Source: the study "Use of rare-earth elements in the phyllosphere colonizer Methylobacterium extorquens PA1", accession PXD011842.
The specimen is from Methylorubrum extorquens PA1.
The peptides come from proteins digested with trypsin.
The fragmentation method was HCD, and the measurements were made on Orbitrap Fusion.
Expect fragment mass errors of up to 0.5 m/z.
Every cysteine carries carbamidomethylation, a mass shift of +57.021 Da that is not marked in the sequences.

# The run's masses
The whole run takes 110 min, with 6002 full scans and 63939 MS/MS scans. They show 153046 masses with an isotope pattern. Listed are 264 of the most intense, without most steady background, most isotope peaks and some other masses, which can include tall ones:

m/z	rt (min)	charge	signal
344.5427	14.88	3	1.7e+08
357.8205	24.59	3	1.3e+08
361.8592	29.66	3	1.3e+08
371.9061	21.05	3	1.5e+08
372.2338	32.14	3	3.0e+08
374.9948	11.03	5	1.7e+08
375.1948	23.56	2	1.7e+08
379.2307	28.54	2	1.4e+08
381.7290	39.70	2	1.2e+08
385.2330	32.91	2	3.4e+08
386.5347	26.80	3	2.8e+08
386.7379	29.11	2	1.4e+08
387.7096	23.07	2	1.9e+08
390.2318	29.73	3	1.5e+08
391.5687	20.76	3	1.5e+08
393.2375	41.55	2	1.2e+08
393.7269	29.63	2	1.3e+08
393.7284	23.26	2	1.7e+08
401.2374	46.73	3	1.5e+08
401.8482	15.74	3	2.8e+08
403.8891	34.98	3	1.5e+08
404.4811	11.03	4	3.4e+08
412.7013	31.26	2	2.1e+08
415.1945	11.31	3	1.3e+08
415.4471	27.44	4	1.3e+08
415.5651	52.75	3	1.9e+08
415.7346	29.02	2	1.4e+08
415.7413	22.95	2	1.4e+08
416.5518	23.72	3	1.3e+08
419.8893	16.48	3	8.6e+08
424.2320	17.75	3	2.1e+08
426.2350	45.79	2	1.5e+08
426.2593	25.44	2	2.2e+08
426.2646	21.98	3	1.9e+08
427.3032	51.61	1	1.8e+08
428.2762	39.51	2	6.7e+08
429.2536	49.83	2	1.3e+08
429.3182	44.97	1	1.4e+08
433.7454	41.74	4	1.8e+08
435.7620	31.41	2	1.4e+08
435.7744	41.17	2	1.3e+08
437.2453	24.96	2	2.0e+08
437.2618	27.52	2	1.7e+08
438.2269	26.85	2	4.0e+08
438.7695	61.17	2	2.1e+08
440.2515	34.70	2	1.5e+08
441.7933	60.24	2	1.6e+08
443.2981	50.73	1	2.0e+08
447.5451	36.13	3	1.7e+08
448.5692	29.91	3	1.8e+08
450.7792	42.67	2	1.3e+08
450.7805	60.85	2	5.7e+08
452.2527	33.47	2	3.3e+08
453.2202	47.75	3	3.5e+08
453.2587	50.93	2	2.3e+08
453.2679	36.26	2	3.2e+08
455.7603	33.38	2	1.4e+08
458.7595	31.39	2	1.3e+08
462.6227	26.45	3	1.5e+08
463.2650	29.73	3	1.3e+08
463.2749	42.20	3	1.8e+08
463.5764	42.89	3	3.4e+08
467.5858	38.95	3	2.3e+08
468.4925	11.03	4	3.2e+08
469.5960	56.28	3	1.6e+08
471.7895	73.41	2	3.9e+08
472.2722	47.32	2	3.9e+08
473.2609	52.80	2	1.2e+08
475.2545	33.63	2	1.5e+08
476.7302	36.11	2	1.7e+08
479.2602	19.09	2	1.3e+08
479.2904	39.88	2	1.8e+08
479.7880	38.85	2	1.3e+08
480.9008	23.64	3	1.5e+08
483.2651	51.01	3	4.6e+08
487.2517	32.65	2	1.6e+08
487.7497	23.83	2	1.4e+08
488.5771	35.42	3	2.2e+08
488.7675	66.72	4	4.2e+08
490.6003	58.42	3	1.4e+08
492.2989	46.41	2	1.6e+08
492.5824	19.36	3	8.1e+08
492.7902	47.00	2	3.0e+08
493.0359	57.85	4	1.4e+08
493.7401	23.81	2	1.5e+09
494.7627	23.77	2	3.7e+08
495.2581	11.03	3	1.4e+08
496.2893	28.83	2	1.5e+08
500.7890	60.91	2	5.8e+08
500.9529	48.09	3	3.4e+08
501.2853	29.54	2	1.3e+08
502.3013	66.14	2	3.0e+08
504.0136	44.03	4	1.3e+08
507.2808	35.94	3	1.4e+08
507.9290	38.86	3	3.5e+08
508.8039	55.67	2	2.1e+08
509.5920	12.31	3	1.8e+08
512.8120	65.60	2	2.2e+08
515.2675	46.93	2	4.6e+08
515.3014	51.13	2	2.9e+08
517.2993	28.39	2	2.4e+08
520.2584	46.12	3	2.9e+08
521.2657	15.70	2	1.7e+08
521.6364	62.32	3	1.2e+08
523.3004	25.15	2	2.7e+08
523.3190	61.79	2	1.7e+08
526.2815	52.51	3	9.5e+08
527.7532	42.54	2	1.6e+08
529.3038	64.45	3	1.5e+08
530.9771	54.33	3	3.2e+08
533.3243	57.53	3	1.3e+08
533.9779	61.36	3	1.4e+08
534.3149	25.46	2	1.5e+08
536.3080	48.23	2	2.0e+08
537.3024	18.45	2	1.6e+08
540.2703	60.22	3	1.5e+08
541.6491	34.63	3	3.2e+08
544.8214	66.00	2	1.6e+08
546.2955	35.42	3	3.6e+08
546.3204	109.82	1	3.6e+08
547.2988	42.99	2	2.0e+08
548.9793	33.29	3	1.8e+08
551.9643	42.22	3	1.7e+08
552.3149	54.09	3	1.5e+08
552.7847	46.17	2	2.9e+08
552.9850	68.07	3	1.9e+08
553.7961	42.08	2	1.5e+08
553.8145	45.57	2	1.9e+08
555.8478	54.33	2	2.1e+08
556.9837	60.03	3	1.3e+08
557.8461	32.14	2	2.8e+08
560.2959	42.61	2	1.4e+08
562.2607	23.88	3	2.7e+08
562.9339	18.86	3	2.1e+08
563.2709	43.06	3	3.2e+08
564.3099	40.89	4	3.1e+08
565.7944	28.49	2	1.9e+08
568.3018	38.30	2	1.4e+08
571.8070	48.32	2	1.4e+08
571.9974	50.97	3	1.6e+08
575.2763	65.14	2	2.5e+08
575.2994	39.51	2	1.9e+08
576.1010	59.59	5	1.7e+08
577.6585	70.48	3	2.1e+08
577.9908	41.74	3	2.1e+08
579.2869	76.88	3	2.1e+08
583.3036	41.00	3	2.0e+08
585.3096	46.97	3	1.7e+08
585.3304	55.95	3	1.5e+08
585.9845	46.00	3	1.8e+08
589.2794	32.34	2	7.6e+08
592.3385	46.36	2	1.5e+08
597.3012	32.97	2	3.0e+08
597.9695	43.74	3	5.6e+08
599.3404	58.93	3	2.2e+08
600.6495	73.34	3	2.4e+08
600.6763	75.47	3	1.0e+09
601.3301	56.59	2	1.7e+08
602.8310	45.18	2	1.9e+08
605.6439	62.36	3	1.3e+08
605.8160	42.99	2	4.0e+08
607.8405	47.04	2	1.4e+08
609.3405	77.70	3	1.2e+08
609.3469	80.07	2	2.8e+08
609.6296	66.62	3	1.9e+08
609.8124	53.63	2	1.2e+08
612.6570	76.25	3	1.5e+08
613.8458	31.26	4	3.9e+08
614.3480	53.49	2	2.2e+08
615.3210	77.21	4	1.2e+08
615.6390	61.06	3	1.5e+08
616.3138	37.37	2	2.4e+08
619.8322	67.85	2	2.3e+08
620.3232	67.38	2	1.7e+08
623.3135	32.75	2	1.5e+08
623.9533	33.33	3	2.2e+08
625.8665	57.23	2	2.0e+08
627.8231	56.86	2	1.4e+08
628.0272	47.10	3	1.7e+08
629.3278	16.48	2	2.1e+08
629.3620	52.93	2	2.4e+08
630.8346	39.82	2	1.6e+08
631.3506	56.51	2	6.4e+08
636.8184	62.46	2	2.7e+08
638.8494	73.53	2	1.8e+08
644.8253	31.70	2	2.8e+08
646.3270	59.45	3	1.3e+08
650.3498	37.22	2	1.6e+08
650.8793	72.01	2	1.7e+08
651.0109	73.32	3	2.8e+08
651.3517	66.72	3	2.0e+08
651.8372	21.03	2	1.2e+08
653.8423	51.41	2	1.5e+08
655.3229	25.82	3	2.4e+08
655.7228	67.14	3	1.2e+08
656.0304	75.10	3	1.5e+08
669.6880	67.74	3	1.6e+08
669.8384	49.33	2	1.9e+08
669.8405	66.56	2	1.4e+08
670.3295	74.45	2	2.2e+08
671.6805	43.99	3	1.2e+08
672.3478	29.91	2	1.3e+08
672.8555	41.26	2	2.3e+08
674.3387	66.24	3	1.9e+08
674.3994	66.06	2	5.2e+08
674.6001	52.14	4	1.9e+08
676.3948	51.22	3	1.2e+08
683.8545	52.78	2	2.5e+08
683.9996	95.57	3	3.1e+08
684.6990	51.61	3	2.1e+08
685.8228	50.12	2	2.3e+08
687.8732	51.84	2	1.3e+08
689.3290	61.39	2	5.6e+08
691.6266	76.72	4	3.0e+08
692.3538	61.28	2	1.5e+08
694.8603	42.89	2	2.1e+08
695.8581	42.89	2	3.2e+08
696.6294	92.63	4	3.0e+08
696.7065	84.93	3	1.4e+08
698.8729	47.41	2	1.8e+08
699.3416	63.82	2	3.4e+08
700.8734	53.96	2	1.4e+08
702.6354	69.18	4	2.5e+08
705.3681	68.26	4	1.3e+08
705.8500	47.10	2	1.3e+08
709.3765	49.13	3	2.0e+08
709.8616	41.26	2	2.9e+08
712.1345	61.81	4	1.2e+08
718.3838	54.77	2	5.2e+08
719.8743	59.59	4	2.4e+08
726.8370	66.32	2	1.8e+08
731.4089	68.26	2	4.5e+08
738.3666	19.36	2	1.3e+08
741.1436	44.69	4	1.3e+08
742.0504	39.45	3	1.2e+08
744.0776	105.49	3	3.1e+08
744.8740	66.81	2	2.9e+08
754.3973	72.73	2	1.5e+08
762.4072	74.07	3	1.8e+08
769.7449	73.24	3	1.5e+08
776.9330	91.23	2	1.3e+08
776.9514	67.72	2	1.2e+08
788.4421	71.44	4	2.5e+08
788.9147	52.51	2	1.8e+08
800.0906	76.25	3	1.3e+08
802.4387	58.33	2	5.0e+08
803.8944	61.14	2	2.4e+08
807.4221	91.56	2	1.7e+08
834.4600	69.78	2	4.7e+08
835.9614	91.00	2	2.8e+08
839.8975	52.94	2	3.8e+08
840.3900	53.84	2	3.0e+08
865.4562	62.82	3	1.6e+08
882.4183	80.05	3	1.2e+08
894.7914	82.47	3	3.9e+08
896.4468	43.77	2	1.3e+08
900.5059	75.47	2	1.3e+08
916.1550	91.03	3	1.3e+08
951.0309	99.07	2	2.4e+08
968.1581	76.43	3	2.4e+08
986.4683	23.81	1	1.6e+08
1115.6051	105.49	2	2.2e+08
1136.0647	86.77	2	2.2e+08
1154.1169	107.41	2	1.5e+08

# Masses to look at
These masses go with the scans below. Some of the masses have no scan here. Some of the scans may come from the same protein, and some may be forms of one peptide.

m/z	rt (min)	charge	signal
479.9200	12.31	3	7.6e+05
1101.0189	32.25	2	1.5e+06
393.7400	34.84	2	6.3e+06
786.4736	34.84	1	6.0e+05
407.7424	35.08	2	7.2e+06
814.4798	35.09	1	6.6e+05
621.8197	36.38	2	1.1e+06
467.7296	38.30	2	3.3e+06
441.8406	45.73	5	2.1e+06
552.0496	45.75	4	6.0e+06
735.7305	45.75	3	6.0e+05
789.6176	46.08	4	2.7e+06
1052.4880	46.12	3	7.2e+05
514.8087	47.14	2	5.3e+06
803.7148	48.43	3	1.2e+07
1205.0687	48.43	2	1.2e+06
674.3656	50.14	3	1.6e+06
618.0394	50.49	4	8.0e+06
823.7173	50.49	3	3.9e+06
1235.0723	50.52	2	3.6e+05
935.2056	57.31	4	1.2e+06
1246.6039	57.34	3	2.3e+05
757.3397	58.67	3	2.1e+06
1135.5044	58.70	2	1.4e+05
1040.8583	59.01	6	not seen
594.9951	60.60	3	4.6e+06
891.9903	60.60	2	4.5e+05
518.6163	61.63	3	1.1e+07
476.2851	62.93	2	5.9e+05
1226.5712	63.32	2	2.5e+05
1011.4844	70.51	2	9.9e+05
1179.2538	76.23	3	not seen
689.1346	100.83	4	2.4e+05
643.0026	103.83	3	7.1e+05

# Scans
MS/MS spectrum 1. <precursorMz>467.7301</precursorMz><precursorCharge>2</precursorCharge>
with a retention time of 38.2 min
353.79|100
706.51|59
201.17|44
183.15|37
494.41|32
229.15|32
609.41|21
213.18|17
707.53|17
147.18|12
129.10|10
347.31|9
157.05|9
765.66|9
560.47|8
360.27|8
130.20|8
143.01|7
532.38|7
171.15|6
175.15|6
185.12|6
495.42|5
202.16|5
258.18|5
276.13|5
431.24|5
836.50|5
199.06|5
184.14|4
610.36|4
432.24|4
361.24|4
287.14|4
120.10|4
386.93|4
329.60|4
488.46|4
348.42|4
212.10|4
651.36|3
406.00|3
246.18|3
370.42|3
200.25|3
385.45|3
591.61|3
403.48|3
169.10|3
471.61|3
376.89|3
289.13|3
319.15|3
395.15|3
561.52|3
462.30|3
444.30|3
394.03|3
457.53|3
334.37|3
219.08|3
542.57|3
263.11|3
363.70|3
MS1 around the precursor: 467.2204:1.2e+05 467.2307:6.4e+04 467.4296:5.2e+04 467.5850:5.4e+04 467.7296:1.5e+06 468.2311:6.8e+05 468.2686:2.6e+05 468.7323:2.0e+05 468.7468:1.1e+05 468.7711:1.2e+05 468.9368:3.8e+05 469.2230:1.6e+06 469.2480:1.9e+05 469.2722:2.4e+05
Peak identities:
147.18	y1
347.31	y3
494.41	y4
609.41	y5
706.51	y6
353.79	y6^2
229.15	b2
129.10	y1-18
201.17	a2
560.47	a5
120.10	Imm-F
495.42	y4+i
610.36	y5+i
707.53	y6+i
What it could be:
1. LDPDFAEK	0.99

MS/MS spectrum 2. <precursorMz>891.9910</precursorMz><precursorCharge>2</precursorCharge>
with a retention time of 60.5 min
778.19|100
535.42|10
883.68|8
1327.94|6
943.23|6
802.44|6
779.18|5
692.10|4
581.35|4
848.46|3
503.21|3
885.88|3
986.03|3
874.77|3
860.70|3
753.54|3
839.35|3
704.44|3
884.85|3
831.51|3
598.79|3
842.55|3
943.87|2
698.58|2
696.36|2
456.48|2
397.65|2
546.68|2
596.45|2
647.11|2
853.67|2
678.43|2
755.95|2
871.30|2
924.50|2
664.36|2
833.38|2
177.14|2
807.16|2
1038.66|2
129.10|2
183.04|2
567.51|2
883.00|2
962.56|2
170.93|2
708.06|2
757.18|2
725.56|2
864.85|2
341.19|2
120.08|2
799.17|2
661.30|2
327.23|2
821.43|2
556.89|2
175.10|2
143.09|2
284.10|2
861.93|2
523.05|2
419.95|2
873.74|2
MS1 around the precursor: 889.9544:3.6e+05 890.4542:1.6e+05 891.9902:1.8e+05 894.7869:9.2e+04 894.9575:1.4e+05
Peak identities:
503.21	y4
664.36	y12^2
778.19	y14^2
535.42	b5-18
What it could be:
1. LDARPIATLSLEAQER	0.90

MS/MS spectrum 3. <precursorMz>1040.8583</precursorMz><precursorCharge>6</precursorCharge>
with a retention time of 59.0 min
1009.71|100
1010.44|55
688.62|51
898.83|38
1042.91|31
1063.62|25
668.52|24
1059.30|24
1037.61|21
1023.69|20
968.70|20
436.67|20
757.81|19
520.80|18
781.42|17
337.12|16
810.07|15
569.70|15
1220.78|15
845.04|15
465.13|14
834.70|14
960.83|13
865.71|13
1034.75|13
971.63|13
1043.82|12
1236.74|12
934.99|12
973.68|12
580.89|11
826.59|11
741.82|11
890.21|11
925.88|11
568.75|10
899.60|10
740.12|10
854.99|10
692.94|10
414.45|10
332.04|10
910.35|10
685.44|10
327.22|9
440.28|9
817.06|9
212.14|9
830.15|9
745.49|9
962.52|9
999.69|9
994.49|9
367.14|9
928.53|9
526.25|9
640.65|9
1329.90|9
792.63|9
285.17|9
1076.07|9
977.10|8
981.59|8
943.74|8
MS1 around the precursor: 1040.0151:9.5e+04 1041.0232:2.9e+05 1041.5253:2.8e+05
Peak identities: none
What it could be: no confident match

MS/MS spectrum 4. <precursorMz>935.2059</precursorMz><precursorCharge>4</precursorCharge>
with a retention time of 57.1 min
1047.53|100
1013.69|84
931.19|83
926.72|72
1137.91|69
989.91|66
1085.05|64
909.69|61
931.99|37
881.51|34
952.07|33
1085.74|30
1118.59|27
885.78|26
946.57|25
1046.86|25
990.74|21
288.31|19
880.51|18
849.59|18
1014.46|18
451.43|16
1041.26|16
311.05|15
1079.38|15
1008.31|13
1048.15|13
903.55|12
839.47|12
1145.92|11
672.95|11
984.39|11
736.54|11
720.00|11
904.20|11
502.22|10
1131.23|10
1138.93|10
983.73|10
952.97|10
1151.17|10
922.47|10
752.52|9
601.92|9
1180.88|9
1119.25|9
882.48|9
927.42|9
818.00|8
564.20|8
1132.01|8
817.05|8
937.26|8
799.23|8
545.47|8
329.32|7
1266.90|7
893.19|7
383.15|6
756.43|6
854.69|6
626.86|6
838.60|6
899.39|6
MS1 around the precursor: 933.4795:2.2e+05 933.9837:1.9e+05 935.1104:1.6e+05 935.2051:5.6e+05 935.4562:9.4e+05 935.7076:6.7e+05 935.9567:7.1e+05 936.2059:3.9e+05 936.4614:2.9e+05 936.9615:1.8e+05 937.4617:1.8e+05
Peak identities:
288.31	y2
752.52	y13^2
1008.31	y18^2
756.43	y20^3
799.23	y21^3
880.51	y23^3
952.07	y25^3
989.91	y26^3
329.32	b3
885.78	b9
1013.69	b10
1151.17	b32^3
854.69	y7-18
1085.74	y9-17
931.19	prec-18^4
What it could be:
1. EAQGTLTALQSENENHPDIADRASSETDRAIELR	0.90

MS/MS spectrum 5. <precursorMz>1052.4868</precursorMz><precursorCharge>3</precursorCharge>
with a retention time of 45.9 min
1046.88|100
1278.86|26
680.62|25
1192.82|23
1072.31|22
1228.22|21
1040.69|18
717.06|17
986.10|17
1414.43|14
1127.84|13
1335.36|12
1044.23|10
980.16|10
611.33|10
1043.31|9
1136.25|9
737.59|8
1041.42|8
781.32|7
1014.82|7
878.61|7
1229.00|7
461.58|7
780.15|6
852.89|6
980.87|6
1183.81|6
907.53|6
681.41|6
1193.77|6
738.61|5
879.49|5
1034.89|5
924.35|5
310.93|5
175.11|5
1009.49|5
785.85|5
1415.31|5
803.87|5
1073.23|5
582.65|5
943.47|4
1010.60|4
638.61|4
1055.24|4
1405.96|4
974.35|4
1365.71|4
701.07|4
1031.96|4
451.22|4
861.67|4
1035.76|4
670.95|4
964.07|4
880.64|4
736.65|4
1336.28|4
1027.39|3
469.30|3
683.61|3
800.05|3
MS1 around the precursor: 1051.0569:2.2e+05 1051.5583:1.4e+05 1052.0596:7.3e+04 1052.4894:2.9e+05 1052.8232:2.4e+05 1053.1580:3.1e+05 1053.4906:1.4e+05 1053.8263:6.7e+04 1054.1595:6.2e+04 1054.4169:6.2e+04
Peak identities:
175.11	y1
717.06	y13^2
964.07	y17^2
1072.31	y19^2
1136.25	y20^2
1192.82	y21^2
1228.22	y22^2
1278.86	y23^2
1414.43	y26^2
986.10	y27^3
469.30	b5-18
980.16	y27-18^3 or y27-17^3
1335.36	y24^2 or y12
1046.88	prec-18^3
What it could be:
1. EAQGTLTALQSENENHPDIADRASSETDR	0.90

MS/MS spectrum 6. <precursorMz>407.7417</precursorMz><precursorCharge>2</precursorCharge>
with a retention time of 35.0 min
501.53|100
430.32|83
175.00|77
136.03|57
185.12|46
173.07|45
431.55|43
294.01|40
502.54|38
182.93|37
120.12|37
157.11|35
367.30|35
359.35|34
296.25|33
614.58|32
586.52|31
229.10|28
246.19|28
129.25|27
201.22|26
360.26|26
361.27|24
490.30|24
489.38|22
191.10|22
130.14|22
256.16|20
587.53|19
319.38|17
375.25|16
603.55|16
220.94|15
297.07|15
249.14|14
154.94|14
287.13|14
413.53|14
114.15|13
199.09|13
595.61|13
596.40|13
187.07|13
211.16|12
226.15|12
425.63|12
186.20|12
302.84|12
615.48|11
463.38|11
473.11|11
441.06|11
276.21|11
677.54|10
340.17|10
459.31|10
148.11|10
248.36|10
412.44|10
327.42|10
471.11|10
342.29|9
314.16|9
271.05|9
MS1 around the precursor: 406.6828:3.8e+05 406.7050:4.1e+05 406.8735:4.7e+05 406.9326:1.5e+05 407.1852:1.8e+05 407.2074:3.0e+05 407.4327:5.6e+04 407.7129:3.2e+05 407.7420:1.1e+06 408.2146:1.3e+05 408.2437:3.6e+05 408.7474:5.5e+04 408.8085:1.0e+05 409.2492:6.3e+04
Peak identities:
175.00	y1
246.19	y2
359.35	y3
430.32	y4
501.53	y5
614.58	y6
201.22	b2
314.16	b3
157.11	y1-18
342.29	y3-17
296.25	b3-18
367.30	b4-18
173.07	a2
502.54	y5+i
615.48	y6+i
What it could be:
1. EALAAIAR	0.90

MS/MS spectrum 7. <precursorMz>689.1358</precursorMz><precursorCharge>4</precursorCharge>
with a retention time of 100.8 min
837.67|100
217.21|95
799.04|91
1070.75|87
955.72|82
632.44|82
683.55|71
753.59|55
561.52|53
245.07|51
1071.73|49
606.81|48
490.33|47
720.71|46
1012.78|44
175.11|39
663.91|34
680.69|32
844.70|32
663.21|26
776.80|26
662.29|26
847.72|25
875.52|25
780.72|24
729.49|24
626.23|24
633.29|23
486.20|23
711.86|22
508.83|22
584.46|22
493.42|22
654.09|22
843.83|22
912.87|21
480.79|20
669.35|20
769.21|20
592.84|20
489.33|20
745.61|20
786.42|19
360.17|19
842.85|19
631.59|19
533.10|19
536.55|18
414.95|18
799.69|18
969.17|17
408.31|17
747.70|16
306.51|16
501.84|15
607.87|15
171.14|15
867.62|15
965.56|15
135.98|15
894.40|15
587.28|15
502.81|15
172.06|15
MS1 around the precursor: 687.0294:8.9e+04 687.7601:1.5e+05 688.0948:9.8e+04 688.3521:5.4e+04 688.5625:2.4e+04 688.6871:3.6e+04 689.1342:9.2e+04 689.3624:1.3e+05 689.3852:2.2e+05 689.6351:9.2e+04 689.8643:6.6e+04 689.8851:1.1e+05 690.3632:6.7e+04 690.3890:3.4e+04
Peak identities:
175.11	y1
490.33	y4
561.52	y5
632.44	y6
844.70	y8
1070.75	y10
753.59	y15^2
799.04	y24^3
245.07	b2
360.17	b3
894.40	b8
965.56	b9
786.42	b16^2
842.85	b17^2
955.72	b19^2
217.21	a2
633.29	y6+i
1071.73	y10+i
What it could be:
1. MIDPARPLALVAGAGHLPELVAASLDR	0.90

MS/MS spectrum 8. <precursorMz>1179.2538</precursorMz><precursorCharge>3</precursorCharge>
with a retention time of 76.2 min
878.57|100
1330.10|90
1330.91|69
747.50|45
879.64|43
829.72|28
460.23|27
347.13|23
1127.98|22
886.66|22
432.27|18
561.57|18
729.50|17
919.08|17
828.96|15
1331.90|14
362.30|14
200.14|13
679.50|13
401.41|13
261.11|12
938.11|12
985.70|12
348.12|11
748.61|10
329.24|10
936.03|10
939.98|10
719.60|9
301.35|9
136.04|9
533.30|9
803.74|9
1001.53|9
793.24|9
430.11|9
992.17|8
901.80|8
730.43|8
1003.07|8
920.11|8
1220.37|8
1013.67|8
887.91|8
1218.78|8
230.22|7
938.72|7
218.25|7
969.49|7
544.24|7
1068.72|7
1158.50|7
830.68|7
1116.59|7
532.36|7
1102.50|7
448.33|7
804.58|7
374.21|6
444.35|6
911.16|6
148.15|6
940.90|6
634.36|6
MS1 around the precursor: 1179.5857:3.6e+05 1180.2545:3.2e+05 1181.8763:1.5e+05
Peak identities: none
What it could be: unknown

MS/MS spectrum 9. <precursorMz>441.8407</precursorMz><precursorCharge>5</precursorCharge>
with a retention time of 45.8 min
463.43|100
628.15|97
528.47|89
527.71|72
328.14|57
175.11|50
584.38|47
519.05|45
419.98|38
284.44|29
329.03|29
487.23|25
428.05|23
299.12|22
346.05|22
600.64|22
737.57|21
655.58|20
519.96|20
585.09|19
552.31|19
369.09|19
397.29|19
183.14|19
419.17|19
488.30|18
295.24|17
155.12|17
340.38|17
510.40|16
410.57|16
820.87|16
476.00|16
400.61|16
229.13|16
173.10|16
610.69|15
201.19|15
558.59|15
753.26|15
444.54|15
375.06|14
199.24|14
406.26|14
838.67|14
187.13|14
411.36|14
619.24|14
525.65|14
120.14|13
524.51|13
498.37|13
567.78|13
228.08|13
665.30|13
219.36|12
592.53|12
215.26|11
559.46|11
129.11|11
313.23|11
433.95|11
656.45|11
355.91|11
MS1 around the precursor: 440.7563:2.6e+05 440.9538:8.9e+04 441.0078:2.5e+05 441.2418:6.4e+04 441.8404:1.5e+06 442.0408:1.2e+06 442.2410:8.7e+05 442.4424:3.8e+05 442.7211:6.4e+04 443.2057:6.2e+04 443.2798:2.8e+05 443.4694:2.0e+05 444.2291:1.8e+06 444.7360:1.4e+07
Peak identities:
175.11	y1
463.43	y7^2
527.71	y8^2
584.38	y9^2
628.15	y10^2
229.13	b2
737.57	b7
419.98	b8^2
201.19	a2
What it could be:
1. LDARPIATLSLEAQERHER	0.99

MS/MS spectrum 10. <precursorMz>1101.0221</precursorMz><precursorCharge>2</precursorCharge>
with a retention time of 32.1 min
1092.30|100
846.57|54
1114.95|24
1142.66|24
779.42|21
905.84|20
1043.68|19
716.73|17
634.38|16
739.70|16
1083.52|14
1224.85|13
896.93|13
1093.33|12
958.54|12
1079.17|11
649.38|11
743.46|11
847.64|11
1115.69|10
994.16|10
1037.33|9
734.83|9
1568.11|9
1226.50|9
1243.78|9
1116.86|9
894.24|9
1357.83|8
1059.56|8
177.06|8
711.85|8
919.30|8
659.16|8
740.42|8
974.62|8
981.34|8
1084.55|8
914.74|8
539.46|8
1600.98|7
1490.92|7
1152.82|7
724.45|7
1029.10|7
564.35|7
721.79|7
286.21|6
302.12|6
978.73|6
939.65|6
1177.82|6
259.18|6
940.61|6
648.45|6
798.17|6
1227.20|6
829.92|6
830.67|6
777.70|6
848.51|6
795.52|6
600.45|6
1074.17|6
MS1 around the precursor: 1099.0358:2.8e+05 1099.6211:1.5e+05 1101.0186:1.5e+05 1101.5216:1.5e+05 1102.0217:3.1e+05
Peak identities:
634.38	y5
846.57	y7
974.62	y8
1142.66	y10
1243.78	y11
1357.83	y12
743.46	y13^2
1600.98	y14
894.24	y16^2
994.16	y18^2
286.21	b3
716.73	b7
958.54	b9
1059.56	b10
1568.11	b15
1092.30	prec-18^2
847.64	y7+i
What it could be:
1. TIAESVDQNTPAKPDTERND	0.99

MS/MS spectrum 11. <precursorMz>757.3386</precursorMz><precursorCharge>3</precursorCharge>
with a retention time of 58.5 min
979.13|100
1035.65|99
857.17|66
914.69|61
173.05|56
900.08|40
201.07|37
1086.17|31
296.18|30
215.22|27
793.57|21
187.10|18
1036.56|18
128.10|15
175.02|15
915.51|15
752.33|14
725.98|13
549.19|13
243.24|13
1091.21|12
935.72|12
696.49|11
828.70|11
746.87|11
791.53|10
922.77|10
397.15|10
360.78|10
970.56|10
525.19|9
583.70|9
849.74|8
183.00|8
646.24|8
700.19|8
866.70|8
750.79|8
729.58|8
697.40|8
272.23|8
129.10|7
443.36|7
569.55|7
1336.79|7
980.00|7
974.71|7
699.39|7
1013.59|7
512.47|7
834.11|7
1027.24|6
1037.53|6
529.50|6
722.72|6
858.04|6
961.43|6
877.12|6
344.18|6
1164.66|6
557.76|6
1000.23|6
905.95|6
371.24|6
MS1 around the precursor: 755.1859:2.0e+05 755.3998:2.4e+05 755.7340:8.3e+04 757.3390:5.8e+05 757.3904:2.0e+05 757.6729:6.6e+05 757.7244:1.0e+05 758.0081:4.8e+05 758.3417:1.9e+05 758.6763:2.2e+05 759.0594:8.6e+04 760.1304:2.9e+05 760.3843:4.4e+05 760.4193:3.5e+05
Peak identities:
175.02	y1
549.19	y4
696.49	y5
793.57	y6
397.15	y6^2
746.87	y12^2
828.70	y13^2
857.17	y14^2
914.69	y15^2
979.13	y16^2
1035.65	y17^2
1086.17	y18^2
201.07	b2
443.36	b4
183.00	b2-18
296.18	b3-18
1013.59	b9-18
173.05	a2
What it could be:
1. VTIEDGYRPSDDEPFMNER	0.99

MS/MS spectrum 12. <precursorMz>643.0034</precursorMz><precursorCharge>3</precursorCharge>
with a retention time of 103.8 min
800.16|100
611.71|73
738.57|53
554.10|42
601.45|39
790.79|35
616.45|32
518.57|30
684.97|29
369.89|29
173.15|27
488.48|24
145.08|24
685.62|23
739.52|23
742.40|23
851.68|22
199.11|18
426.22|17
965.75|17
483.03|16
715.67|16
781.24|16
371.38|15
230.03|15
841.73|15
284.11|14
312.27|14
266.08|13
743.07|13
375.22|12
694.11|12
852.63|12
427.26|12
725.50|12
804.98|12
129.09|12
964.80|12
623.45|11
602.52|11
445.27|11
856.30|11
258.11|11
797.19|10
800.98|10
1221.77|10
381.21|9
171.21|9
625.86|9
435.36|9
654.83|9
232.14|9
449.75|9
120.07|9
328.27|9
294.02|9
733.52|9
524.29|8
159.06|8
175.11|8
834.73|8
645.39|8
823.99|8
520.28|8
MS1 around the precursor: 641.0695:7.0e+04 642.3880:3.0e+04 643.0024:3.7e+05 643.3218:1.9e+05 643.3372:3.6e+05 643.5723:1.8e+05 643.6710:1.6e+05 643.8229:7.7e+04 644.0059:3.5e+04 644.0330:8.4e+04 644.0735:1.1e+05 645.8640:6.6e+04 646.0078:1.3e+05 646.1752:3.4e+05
Peak identities:
175.11	y1
375.22	y3
488.48	y4
601.45	y5
738.57	y6
851.68	y7
964.80	y8
483.03	y8^2
518.57	y9^2
554.10	y10^2
1221.77	y11
611.71	y11^2
684.97	y12^2
742.40	y13^2
856.30	y15^2
445.27	b4
790.79	y14-18^2
199.11	b2-18
312.27	b3-18
369.89	y10^3 or y6^2
120.07	Imm-F
602.52	y5+i
739.52	y6+i
852.63	y7+i
What it could be:
1. ESIDNFDAALIHLLAER	0.99

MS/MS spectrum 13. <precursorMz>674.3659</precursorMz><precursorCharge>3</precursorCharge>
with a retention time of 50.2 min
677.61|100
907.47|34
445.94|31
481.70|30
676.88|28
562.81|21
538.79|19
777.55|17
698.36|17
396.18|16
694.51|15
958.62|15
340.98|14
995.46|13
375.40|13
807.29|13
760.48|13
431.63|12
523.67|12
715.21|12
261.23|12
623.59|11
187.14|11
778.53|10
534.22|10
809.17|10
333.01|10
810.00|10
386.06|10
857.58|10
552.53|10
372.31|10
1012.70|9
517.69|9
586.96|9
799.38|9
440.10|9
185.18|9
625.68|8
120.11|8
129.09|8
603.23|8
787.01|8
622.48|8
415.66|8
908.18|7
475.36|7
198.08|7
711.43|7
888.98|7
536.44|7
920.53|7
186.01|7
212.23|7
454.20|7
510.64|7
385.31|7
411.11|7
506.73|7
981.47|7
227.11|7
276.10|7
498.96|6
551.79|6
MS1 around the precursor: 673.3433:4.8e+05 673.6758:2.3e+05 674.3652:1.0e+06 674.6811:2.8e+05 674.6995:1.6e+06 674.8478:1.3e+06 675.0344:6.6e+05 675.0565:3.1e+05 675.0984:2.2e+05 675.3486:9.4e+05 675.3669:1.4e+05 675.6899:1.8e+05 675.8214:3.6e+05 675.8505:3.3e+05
Peak identities: none
What it could be: unidentified

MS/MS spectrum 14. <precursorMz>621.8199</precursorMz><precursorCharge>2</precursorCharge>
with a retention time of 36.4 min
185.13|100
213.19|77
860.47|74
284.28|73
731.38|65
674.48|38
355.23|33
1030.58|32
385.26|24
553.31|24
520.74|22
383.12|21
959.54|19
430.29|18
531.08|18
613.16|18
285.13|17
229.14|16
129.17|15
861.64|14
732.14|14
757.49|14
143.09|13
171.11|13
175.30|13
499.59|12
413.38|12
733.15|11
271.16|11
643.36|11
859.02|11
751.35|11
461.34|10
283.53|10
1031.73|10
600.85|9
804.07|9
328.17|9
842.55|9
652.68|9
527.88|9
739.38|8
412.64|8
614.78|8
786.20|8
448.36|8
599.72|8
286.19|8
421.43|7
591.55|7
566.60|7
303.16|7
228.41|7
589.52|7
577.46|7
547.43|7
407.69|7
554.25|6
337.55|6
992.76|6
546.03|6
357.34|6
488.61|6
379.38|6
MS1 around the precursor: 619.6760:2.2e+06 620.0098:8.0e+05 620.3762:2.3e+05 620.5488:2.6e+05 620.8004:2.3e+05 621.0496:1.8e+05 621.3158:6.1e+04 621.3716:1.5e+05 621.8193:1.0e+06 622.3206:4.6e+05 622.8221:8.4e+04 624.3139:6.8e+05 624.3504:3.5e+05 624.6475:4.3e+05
Peak identities:
175.30	y1
448.36	y4
577.46	y5
674.48	y6
731.38	y7
860.47	y8
959.54	y9
1030.58	y10
213.19	b2
284.28	b3
430.29	y4-18
357.34	y7-18^2
185.13	a2
613.16	prec-18^2
861.64	y8+i
1031.73	y10+i
What it could be:
1. VIAVEGPEGTDR	0.99

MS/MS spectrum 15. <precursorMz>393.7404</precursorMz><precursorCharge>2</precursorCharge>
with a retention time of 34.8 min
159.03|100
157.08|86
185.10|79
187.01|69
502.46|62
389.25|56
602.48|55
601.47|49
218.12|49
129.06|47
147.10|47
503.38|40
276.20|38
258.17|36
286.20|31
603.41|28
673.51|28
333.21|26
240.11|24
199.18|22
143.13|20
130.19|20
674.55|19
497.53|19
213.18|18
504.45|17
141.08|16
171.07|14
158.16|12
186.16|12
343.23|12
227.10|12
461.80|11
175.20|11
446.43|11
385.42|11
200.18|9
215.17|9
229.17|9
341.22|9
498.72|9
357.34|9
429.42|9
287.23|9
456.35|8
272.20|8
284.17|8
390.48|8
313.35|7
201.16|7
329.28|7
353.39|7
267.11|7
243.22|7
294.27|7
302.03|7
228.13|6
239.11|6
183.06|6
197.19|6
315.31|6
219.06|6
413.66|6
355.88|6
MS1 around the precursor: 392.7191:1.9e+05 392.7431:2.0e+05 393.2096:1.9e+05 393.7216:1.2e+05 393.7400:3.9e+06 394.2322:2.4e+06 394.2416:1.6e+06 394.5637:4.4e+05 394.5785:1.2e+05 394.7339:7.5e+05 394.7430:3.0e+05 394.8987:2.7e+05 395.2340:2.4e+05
Peak identities:
147.10	y1
218.12	y2
333.21	y3
446.43	y4
602.48	y6
673.51	y7
185.10	b2
284.17	b3
341.22	b4
129.06	y1-18
315.31	y3-18
157.08	a2
603.41	y6+i
What it could be:
1. IAVGIDAK	0.99

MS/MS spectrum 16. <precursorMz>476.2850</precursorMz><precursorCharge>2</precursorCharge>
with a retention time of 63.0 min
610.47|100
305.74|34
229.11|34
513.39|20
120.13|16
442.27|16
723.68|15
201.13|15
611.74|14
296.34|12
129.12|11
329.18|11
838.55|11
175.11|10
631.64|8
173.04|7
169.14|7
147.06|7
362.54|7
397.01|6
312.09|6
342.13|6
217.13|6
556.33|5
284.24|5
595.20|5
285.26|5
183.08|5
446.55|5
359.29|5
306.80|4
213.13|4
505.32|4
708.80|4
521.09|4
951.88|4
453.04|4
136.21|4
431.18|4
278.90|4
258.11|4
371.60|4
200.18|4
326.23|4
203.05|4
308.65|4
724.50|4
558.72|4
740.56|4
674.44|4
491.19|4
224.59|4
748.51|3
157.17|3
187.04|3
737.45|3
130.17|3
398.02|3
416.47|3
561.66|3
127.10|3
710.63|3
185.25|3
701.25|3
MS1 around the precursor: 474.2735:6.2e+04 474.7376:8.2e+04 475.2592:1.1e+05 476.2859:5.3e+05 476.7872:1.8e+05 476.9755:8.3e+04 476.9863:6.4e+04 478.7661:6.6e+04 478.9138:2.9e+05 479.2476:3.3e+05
Peak identities:
175.11	y1
329.18	y3
442.27	y4
513.39	y5
610.47	y6
305.74	y6^2
723.68	y7
838.55	y8
229.11	b2
342.13	b3
157.17	y1-18
201.13	a2
724.50	y7+i
What it could be:
1. IDLPAIGPR	0.99

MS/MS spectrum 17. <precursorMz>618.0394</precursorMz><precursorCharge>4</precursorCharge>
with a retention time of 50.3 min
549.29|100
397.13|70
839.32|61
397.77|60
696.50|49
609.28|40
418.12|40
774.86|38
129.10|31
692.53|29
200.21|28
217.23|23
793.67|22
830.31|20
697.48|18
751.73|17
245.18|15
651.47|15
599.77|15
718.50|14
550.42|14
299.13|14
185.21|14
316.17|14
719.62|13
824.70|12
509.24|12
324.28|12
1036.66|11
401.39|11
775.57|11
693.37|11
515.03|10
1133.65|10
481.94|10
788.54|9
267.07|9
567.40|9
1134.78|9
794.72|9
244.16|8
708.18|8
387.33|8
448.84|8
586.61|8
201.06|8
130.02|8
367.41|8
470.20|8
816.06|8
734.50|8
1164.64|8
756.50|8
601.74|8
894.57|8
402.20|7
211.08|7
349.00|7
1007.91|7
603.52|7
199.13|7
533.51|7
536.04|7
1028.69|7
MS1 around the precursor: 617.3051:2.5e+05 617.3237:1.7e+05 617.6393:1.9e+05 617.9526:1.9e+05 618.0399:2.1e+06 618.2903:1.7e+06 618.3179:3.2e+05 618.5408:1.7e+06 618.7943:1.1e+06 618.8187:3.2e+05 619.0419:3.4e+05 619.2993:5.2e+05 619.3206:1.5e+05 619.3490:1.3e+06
Against scan 11, the neutral mass is about 199.13 Da heavier. Recurring here: scan 11's y4, y5 and y6^2.
Peak identities:
418.12	y3
549.29	y4
696.50	y5
349.00	y5^2
397.13	y6^2
200.21	b2
299.13	b3
1133.65	b10
567.40	b10^2
774.86	b14^2
839.32	b15^2
550.42	y4+i
697.48	y5+i
1134.78	b10+i
What it could be:
1. AKVTIEDGYRPSDDEPFMNER	0.90

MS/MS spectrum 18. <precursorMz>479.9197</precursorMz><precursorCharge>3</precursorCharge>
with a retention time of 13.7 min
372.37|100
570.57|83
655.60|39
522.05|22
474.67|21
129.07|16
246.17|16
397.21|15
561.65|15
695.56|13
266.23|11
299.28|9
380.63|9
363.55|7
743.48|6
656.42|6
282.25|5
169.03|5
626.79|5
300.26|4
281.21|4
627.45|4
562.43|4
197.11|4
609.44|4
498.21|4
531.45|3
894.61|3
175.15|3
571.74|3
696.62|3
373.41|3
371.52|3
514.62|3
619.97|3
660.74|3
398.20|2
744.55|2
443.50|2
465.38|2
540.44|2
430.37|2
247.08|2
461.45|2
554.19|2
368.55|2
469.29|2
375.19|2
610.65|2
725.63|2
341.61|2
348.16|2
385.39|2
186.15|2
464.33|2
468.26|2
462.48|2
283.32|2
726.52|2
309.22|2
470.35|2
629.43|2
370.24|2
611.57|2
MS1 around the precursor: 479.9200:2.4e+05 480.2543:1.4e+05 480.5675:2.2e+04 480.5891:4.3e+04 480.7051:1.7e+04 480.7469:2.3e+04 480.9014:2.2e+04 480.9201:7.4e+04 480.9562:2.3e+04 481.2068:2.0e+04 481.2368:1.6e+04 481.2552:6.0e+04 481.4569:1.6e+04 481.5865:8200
Peak identities:
175.15	y1
246.17	y2
531.45	y4
266.23	y4^2
743.48	y6
372.37	y6^2
522.05	y9^2
570.57	y10^2
380.63	y10^3
626.79	y11^2
655.60	y12^2
299.28	b3
695.56	b7
397.21	b8^2
561.65	y10-18^2 or y10-17^2
696.62	b7+i
744.55	y6+i
What it could be:
1. KGLPPSDPDREAR	0.99

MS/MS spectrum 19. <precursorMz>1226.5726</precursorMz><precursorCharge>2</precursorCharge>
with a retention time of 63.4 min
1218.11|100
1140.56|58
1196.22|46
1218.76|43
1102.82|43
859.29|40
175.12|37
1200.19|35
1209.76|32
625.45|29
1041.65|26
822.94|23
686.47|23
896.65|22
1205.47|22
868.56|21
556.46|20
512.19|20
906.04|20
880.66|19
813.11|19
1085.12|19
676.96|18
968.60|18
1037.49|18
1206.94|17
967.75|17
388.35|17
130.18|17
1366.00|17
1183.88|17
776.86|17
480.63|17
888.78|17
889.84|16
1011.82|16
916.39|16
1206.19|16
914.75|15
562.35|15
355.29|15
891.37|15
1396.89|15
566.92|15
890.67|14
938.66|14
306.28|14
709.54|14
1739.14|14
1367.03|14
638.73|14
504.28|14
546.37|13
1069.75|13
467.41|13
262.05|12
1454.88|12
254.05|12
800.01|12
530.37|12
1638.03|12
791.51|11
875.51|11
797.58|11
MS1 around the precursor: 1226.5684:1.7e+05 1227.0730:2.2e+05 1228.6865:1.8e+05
Peak identities: none
What it could be: no confident match

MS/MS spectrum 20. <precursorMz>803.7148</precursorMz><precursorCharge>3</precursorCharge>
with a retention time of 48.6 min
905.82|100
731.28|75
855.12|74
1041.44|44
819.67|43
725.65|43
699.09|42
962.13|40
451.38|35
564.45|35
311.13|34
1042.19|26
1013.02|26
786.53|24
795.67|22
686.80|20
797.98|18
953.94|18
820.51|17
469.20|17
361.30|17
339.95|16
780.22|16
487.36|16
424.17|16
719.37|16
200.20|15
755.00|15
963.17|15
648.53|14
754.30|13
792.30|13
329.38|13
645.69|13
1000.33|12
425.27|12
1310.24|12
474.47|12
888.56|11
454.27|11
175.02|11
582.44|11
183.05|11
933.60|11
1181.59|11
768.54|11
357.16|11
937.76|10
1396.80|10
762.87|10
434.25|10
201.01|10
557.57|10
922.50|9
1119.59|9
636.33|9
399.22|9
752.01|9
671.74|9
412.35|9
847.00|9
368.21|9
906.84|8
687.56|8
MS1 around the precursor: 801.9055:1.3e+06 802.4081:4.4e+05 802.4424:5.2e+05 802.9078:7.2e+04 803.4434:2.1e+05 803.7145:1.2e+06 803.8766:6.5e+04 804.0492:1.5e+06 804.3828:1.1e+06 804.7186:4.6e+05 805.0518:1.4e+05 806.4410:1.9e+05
Relative to scan 5, this peptide measures about 746.32 Da lighter. The peaks in common include scan 5's y1. Shifted by that mass, divided by the ion's charge: that scan's y19^2 to 699.09 (y12^2 here), y20^2 to 762.87 (y13^2 here), y21^2 to 819.67 (y14^2 here), y22^2 to 855.12 (y15^2 here), y23^2 to 905.82 (y16^2 here).
Peak identities:
175.02	y1
361.30	y3
474.47	y4
412.35	y7^2
937.76	y8
1396.80	y12
699.09	y12^2
762.87	y13^2
819.67	y14^2
855.12	y15^2
905.82	y16^2
962.13	y17^2
1041.44	y19^2
329.38	b3
487.36	b5
311.13	b3-18
368.21	b4-18
582.44	b6-18
797.98	prec-18^3
What it could be:
1. EAQGTLTALQSENENHPDIADR	0.99

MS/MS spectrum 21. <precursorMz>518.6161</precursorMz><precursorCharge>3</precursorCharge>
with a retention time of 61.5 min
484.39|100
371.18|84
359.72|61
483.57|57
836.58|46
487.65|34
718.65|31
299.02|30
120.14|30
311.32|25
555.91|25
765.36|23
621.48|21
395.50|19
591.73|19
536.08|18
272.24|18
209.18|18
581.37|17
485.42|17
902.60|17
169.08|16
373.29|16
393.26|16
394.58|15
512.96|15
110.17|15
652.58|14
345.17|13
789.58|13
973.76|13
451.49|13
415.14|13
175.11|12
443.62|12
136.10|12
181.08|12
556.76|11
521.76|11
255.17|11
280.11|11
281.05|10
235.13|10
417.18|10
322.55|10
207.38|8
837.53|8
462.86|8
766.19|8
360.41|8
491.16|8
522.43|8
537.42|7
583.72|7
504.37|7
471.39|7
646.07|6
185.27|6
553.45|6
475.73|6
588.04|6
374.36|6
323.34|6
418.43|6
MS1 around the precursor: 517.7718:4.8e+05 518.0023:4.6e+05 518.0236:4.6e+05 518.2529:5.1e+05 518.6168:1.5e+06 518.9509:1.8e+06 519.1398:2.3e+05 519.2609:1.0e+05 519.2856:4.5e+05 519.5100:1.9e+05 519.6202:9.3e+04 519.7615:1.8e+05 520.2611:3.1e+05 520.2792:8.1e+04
Peak identities:
175.11	y1
394.58	y6^2
902.60	y7
536.08	y9^2
395.50	y10^3
272.24	b2
371.18	b3
484.39	b4
652.58	b6
255.17	b2-17
537.42	b5-18
512.96	prec-18^3
110.17	Imm-H
136.10	Imm-Y
485.42	b4+i
What it could be:
1. DRVLAPDVYHRGR	0.60

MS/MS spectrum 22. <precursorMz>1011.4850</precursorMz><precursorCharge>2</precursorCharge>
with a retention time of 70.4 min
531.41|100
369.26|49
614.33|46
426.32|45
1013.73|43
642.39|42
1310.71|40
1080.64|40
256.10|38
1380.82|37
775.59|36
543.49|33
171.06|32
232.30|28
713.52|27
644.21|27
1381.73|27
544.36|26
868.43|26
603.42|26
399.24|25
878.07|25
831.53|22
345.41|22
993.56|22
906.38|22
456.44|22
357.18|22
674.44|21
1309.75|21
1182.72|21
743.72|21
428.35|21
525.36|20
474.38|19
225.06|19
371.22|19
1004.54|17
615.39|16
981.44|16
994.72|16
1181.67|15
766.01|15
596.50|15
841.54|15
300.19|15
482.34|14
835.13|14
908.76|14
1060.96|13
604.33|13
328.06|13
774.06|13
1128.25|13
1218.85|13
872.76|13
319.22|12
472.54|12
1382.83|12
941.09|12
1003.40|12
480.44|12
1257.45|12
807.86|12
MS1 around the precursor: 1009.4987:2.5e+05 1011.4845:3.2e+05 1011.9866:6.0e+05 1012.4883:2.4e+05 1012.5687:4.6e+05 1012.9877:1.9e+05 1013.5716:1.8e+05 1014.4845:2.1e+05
Peak identities:
232.30	y2
345.41	y3
474.38	y4
603.42	y5
674.44	y6
775.59	y7
993.56	y9
1080.64	y10
1181.67	y11
1309.75	y12
1380.82	y13
171.06	b2
399.24	b4
456.44	b5
642.39	b6
713.52	b7
841.54	b8
428.35	a5
604.33	y5+i
994.72	y9+i
1381.73	y13+i
What it could be:
1. VAVEGWAQTSSMTAEELGR	0.99

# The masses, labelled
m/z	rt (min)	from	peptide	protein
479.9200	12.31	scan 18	KGLPPSDPDREAR	chorismate mutase (A0A1S1P272)
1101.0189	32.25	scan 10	TIAESVDQNTPAKPDTERND	chorismate mutase (A0A1S1P272)
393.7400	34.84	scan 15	IAVGIDAK	hisA
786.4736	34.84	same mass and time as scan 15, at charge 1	IAVGIDAK	hisA
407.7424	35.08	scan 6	EALAAIAR	hisA
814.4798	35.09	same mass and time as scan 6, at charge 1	EALAAIAR	hisA
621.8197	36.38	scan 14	VIAVEGPEGTDR	LpxI family protein (B7KUW7)
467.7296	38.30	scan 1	LDPDFAEK	chorismate mutase (A0A1S1P272)
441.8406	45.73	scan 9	LDARPIATLSLEAQERHER	dksA
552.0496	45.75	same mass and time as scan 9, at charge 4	LDARPIATLSLEAQERHER	dksA
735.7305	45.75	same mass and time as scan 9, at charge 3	LDARPIATLSLEAQERHER	dksA
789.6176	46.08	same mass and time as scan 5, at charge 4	EAQGTLTALQSENENHPDIADRASSETDR	dksA
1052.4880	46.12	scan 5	EAQGTLTALQSENENHPDIADRASSETDR	dksA
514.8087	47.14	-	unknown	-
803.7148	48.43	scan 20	EAQGTLTALQSENENHPDIADR	dksA
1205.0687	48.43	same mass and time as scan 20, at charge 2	EAQGTLTALQSENENHPDIADR	dksA
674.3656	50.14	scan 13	unknown	-
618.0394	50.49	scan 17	AKVTIEDGYRPSDDEPFMNER	dksA
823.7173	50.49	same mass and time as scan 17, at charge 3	AKVTIEDGYRPSDDEPFMNER	dksA
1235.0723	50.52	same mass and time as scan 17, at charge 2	AKVTIEDGYRPSDDEPFMNER	dksA
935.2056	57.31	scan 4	EAQGTLTALQSENENHPDIADRASSETDRAIELR	dksA
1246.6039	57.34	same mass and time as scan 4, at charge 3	EAQGTLTALQSENENHPDIADRASSETDRAIELR	dksA
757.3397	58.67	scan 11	VTIEDGYRPSDDEPFMNER	dksA
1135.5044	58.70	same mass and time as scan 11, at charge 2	VTIEDGYRPSDDEPFMNER	dksA
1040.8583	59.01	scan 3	unknown	-
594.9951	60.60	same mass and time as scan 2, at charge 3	LDARPIATLSLEAQER	dksA
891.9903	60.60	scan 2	LDARPIATLSLEAQER	dksA
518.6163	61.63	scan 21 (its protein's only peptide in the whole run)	DRVLAPDVYHRGR (uncertain)	Uncharacterized protein (A0A2N9AWU4), if the peptide is right (rests on one peptide)
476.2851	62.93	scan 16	IDLPAIGPR	LpxI family protein (B7KUW7)
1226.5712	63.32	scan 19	unknown	-
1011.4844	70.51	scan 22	VAVEGWAQTSSMTAEELGR	hisA
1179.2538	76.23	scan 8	unknown	-
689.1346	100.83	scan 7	MIDPARPLALVAGAGHLPELVAASLDR	LpxI family protein (B7KUW7)
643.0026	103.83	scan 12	ESIDNFDAALIHLLAER	chorismate mutase (A0A1S1P272)

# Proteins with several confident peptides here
- Scans 1, 10, 12 and 18: 4 peptides of chorismate mutase (BK022_20690, A0A1S1P272, Methylorubrum extorquens). These scans cover residues 18-34, 48-60, 74-81 and 96-115 of its 115 residues.
- Scans 2, 4, 5, 9, 11, 17 and 20: 7 peptides of RNA polymerase-binding transcription factor DksA (dksA, A0A1S1P8R3, Methylorubrum extorquens). These scans cover residues 2-22, 41-74 and 113-131 of its 139 residues.
- Scans 6, 15 and 22: 3 peptides of 1-(5-phosphoribosyl)-5-[(5-phosphoribosylamino)methylideneamino] imidazole-4-carboxamide isomerase (hisA, A0A1S1P8S8, Methylorubrum extorquens). These scans cover residues 124-131, 135-153 and 234-241 of its 255 residues.
- Scans 7, 14 and 16: 3 peptides of LpxI family protein (Mchl_5142, B7KUW7, Methylorubrum extorquens). These scans cover residues 1-27, 181-192 and 228-236 of its 282 residues.